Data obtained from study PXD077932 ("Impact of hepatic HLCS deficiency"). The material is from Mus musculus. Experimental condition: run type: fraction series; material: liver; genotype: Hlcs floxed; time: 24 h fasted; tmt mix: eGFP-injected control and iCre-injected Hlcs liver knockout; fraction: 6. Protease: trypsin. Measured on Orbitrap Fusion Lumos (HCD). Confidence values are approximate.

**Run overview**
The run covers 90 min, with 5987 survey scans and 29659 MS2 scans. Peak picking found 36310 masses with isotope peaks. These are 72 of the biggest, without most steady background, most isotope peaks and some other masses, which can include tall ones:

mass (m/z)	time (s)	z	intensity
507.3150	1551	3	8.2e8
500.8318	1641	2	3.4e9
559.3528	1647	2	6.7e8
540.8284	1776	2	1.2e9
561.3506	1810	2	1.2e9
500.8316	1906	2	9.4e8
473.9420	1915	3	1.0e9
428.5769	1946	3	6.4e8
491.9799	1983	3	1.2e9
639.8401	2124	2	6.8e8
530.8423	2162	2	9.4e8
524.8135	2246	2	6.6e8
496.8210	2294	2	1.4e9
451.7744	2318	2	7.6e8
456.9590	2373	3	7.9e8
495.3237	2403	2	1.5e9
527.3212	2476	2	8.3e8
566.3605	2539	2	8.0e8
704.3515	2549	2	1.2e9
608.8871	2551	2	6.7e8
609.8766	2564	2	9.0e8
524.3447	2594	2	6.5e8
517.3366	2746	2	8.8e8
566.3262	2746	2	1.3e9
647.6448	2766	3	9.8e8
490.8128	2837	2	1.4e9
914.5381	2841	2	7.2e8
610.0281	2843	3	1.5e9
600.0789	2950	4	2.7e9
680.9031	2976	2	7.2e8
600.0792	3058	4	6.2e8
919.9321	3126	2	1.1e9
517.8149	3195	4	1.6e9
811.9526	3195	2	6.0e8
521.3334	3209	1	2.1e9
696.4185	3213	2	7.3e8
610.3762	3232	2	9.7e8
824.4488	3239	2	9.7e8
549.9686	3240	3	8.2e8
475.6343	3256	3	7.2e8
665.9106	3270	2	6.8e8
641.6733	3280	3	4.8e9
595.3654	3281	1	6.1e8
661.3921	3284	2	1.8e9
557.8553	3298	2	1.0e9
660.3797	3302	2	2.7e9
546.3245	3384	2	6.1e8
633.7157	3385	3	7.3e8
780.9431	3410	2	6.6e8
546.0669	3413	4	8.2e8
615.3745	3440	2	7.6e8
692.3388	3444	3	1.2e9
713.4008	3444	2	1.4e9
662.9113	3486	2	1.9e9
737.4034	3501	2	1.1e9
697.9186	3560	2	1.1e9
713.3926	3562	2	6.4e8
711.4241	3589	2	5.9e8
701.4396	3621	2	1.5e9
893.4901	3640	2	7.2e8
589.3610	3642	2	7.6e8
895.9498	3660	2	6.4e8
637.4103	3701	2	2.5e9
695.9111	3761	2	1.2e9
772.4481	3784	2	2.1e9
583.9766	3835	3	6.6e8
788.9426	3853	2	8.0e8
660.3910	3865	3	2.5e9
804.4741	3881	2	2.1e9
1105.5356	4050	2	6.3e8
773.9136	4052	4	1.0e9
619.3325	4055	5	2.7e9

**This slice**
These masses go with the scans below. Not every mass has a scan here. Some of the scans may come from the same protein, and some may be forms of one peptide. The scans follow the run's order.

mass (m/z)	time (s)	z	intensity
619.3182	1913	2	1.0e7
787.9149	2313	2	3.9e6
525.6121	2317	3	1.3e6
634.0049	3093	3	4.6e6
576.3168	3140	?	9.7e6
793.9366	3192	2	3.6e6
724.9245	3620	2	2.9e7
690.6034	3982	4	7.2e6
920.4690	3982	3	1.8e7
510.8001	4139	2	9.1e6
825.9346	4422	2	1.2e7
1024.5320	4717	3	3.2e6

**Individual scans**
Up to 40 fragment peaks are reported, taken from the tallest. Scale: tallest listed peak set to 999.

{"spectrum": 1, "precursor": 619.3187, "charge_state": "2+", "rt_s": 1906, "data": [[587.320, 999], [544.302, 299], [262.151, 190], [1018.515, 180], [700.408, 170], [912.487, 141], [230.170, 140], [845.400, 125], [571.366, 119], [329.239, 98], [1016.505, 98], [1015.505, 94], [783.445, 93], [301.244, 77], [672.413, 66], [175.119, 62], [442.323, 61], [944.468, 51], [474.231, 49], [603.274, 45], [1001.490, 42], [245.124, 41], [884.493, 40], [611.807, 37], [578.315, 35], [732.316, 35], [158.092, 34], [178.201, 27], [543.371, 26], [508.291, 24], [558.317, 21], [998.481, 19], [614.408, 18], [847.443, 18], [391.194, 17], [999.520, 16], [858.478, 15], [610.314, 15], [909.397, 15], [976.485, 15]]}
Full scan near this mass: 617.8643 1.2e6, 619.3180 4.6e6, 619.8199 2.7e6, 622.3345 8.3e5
Interpretation: [+229.1629]-VLEEM[+15.9949]ESR
How sure: very strong, 99%
Peak labels: y1 175.119, y2 262.151, y3 391.194, y7 909.397, b1 329.239, b2 442.323, b3 571.366, b4 700.408, b5 847.443, b6 976.485, y1-NH3 158.092, y2-NH3 245.124, y4-CH4SO 474.231, y5-CH4SO 603.274, y6-CH4SO 732.316, y7-CH4SO 845.400, b5-CH4SO 783.445, b6-CH4SO 912.487, b7-CH4SO 999.520, a1 301.244, a3 543.371, a4 672.413, precursor-CH4SO(2+) 587.320, precursor-H2O(2+) 610.314, cleaved tag 230.170

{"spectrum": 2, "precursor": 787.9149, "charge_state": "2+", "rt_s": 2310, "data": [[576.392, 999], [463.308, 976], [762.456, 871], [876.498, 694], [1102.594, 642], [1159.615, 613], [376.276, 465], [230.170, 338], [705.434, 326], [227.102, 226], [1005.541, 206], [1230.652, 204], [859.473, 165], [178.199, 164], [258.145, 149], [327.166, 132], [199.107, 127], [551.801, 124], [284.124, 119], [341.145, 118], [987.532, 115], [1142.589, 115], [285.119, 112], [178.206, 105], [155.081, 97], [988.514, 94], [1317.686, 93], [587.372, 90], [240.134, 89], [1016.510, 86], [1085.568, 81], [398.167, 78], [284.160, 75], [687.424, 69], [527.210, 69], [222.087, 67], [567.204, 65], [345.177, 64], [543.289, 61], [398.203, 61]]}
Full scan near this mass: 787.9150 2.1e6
Interpretation: SGLSAGPENGELSK[+229.1629]
How sure: very strong, 99%
Peak labels: y1 376.276, y2 463.308, y3 576.392, y4 705.434, y5 762.456, y6 876.498, y7 1005.541, y8 1102.594, y8(2+) 551.801, y9 1159.615, y10 1230.652, y11 1317.686, b3 258.145, b4 345.177, y4-H2O 687.424, y6-NH3 859.473, y7-H2O 987.532, y7-NH3 988.514, y8-NH3 1085.568, y8-NH3(2+) 543.289, y9-NH3 1142.589, b3-H2O 240.134, b4-H2O 327.166, b5-H2O 398.203, internal GP 155.081, internal PE-CO 199.107, internal PE 227.102, internal GPE 284.124, internal PEN 341.145, internal GPEN 398.167, internal PENGE 527.210, cleaved tag 230.170

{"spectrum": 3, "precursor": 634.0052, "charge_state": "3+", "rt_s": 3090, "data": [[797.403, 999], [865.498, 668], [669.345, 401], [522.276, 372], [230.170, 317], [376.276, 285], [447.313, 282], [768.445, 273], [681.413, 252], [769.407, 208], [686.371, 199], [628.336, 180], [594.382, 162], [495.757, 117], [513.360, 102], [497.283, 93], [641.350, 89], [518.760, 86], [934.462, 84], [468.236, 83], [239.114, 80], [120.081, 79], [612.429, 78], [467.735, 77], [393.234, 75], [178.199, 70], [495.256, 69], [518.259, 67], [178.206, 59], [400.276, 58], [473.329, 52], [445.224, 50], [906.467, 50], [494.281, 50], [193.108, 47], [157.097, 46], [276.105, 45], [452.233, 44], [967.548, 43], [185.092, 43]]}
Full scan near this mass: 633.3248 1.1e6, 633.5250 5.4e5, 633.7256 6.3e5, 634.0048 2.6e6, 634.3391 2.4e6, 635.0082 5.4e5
Interpretation: [+229.1629]-YEFQHTPSSFAK[+229.1629]
How sure: very strong, 99%
Peak labels: y1 376.276, y2 447.313, y3 594.382, y4 681.413, y5 768.445, y6 865.498, b1 393.234, b2 522.276, b3 669.345, b4 797.403, b5 934.462, b5(2+) 467.735, b6(2+) 518.259, a2 494.281, a3 641.350, a4 769.407, a5 906.467, precursor-NH3(3+) 628.336, internal PS-CO 157.097, internal PS 185.092, internal HT 239.114, imm F 120.081, cleaved tag 230.170, b5(2+) M+1 468.236, b6(2+) M+1 518.760

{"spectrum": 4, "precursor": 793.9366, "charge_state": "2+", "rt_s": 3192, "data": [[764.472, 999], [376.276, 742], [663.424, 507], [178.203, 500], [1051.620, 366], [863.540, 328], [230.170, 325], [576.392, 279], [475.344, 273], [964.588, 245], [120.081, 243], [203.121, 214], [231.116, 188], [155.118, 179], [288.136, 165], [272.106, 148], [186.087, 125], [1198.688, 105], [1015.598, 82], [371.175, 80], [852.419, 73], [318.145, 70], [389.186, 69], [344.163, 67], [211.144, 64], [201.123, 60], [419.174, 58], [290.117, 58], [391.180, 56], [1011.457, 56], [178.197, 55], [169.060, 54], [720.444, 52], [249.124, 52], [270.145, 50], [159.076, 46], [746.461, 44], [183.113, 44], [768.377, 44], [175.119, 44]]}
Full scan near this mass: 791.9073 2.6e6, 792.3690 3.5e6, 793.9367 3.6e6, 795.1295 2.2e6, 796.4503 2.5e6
Interpretation: VMGTFSTVTSTVK[+229.1629]
How sure: very strong, 99%
Peak labels: y1 376.276, y2 475.344, y3 576.392, y4 663.424, y5 764.472, y6 863.540, y7 964.588, y8 1051.620, y9 1198.688, b2 231.116, b3 288.136, b4 389.186, y5-H2O 746.461, b4-H2O 371.175, a2 203.121, internal GT 159.076, internal TV-H2O 183.113, internal TV 201.123, internal TF 249.124, internal MGT-H2O 272.106, internal MGT 290.117, imm F 120.081, cleaved tag 230.170

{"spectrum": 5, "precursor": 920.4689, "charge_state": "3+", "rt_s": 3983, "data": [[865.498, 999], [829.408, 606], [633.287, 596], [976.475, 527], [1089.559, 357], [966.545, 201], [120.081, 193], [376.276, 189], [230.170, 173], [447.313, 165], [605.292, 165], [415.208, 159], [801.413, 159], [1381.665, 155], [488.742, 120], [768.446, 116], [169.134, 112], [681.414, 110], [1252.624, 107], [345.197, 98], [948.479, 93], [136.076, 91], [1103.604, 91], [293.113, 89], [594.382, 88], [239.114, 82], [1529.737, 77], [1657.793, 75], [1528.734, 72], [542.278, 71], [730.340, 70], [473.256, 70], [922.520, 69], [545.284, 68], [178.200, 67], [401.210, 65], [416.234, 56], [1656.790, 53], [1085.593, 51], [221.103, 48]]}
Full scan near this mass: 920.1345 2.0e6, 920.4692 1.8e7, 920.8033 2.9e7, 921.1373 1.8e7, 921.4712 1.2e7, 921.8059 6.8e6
Against scan 3, this peptide measures about 859.39 Da heavier. Recurring here: scan 3's y1, y2, y3, y4, y5 and y6. Shifted by that mass: that scan's b1 to 1252.624 (b9 here), b2 to 1381.665 (b10 here), b3 to 1528.734 (b11 here), b4 to 1656.790 (b12 here).
Interpretation: [+229.1629]-DAGC[+57.0215]PVFLYEFQHTPSSFAK[+229.1629]
How sure: very strong, 99%
Peak labels: y1 376.276, y2 447.313, y3 594.382, y4 681.414, y5 768.446, y6 865.498, y7 966.545, y8 1103.604, b1 345.197, b2 416.234, b3 473.256, b4 633.287, b5 730.340, b6 829.408, b7 976.475, b8 1089.559, b9 1252.624, b10 1381.665, b11 1528.734, b12 1656.790, y8-H2O 1085.593, a4 605.292, a6 801.413, a7 948.479, internal HT-H2O 221.103, internal HT 239.114, internal YE 293.113, imm F 120.081, imm Y 136.076, cleaved tag 230.170, b11 M+1 1529.737, b12 M+1 1657.793

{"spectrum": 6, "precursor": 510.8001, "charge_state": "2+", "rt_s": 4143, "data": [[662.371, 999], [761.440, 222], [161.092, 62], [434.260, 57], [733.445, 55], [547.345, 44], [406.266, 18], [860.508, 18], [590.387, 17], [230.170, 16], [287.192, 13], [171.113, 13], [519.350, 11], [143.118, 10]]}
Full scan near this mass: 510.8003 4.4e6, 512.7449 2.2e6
Interpretation: [+229.1629]-GFLDVVAA
How sure: very strong, 99%
Peak labels: y2 161.092, b1 287.192, b2 434.260, b3 547.345, b4 662.371, b5 761.440, b6 860.508, a2 406.266, a3 519.350, a5 733.445, internal VA-CO 143.118, internal VA 171.113, cleaved tag 230.170

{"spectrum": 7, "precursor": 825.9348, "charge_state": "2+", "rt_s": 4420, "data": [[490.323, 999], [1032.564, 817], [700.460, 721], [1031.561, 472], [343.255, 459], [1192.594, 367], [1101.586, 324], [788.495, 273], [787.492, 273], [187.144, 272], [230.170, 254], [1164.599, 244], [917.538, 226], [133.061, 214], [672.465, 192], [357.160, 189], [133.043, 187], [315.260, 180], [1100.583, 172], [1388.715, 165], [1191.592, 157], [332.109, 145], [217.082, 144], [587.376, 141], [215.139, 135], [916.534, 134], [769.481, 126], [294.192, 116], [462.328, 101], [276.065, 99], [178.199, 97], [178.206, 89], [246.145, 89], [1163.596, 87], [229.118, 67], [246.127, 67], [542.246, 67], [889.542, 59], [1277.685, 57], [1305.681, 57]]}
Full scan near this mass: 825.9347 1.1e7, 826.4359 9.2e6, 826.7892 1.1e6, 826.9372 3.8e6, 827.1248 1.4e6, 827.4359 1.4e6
Interpretation: [+229.1629]-IFPISEDC[+57.0215]LTLN
How sure: very strong, 99%
Peak labels: y1 133.061, y2 246.145, b1 343.255, b2 490.323, b3 587.376, b4 700.460, b5 787.492, b6 916.534, b7 1031.561, b8 1191.592, y2-NH3 229.118, b5-H2O 769.481, a1 315.260, a2 462.328, a4 672.465, a8 1163.596, internal LT-CO 187.144, internal LT 215.139, internal SE 217.082, internal DC[+57.0215] 276.065, internal SED 332.109, internal PISED 542.246, imm C(cam) 133.043, cleaved tag 230.170, b5 M+1 788.495

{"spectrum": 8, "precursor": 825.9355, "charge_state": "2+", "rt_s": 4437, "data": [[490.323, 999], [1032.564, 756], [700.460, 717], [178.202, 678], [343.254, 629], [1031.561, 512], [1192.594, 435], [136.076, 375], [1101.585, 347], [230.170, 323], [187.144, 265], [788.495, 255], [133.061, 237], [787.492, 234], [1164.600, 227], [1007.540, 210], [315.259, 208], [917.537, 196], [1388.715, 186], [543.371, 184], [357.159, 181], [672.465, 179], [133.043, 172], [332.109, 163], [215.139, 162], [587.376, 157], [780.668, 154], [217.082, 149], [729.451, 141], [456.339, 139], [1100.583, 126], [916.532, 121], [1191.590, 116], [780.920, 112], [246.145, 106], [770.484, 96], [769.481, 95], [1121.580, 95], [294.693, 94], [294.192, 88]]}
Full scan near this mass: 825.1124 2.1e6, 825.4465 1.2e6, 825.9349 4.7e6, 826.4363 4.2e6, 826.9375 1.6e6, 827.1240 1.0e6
The same precursor as scan 7 and at about the same time. Recurring here: that scan's b3, b4, b5, b6, b7, b8, y1 and y2.
Interpretation: [+229.1629]-IFPISEDC[+57.0215]LTLN
How sure: very strong, 99%
Peak labels: y1 133.061, y2 246.145, b1 343.254, b2 490.323, b3 587.376, b4 700.460, b5 787.492, b6 916.532, b7 1031.561, b8 1191.590, b5-H2O 769.481, a1 315.259, a4 672.465, internal SED 332.109, imm C(cam) 133.043, cleaved tag 230.170

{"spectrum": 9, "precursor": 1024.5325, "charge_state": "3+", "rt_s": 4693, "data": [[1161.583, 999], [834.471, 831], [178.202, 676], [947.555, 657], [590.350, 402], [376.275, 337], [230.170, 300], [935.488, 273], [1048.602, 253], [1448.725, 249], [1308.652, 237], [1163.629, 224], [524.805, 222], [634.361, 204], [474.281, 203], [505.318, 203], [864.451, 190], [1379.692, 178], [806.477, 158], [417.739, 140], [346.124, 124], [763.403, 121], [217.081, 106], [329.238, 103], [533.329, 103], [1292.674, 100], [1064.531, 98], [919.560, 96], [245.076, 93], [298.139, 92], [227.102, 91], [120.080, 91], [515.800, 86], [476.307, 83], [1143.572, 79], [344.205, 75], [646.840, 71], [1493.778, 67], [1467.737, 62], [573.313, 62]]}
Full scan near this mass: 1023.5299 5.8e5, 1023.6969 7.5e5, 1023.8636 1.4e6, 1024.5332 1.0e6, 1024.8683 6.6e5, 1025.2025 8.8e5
Interpretation: [+229.1629]-VFGGPFLTDESSLLAFPEATEEEK[+229.1629]
How sure: very strong, 99%
Peak labels: y1 376.275, y2 505.318, y3 634.361, y4 763.403, y5 864.451, y6 935.488, y7 1064.531, y8 1161.583, y9 1308.652, b1 329.238, b2 476.307, b3 533.329, b4 590.350, b6 834.471, b7 947.555, b8 1048.602, b9 1163.629, b10 1292.674, b11 1379.692, y8-H2O 1143.572, b12-H2O 1448.725, a6 806.477, a7 919.560, internal TD 217.081, internal PE 227.102, internal DE 245.076, internal PEA 298.139, internal TDE 346.124, imm F 120.080, cleaved tag 230.170

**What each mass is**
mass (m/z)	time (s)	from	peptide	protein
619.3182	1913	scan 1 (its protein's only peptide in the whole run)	[+229.1629]-VLEEM[+15.9949]ESR	Lin7c (rests on one peptide)
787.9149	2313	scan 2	SGLSAGPENGELSK[+229.1629]	Srpra
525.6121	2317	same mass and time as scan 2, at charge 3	SGLSAGPENGELSK[+229.1629]	Srpra
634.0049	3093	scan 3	[+229.1629]-YEFQHTPSSFAK[+229.1629]	Ces3a (or a close relative)
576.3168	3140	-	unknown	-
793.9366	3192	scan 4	VMGTFSTVTSTVK[+229.1629]	Srpra
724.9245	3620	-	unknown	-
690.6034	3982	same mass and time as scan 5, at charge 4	[+229.1629]-DAGC[+57.0215]PVFLYEFQHTPSSFAK[+229.1629]	Ces3a (or a close relative)
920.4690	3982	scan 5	[+229.1629]-DAGC[+57.0215]PVFLYEFQHTPSSFAK[+229.1629]	Ces3a (or a close relative)
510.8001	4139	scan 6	[+229.1629]-GFLDVVAA	Ces3a (or a close relative)
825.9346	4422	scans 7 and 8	[+229.1629]-IFPISEDC[+57.0215]LTLN	Ces3a (or a close relative)
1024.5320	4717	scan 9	[+229.1629]-VFGGPFLTDESSLLAFPEATEEEK[+229.1629]	Ces3a (or a close relative)

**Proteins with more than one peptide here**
- Scans 2 and 4: 2 peptides of Signal recognition particle receptor subunit alpha (Srpra, Q9DBG7). These scans cover residues 192-205 and 372-384 of its 636 residues.
- Scans 3, 5, 6, 7, 8 and 9: 5 peptides of Carboxylesterase 3A (Ces3a, Q63880). These scans cover residues 120-131, 201-208, 431-450 and 467-490 of its 571 residues. Each could also come from a close relative.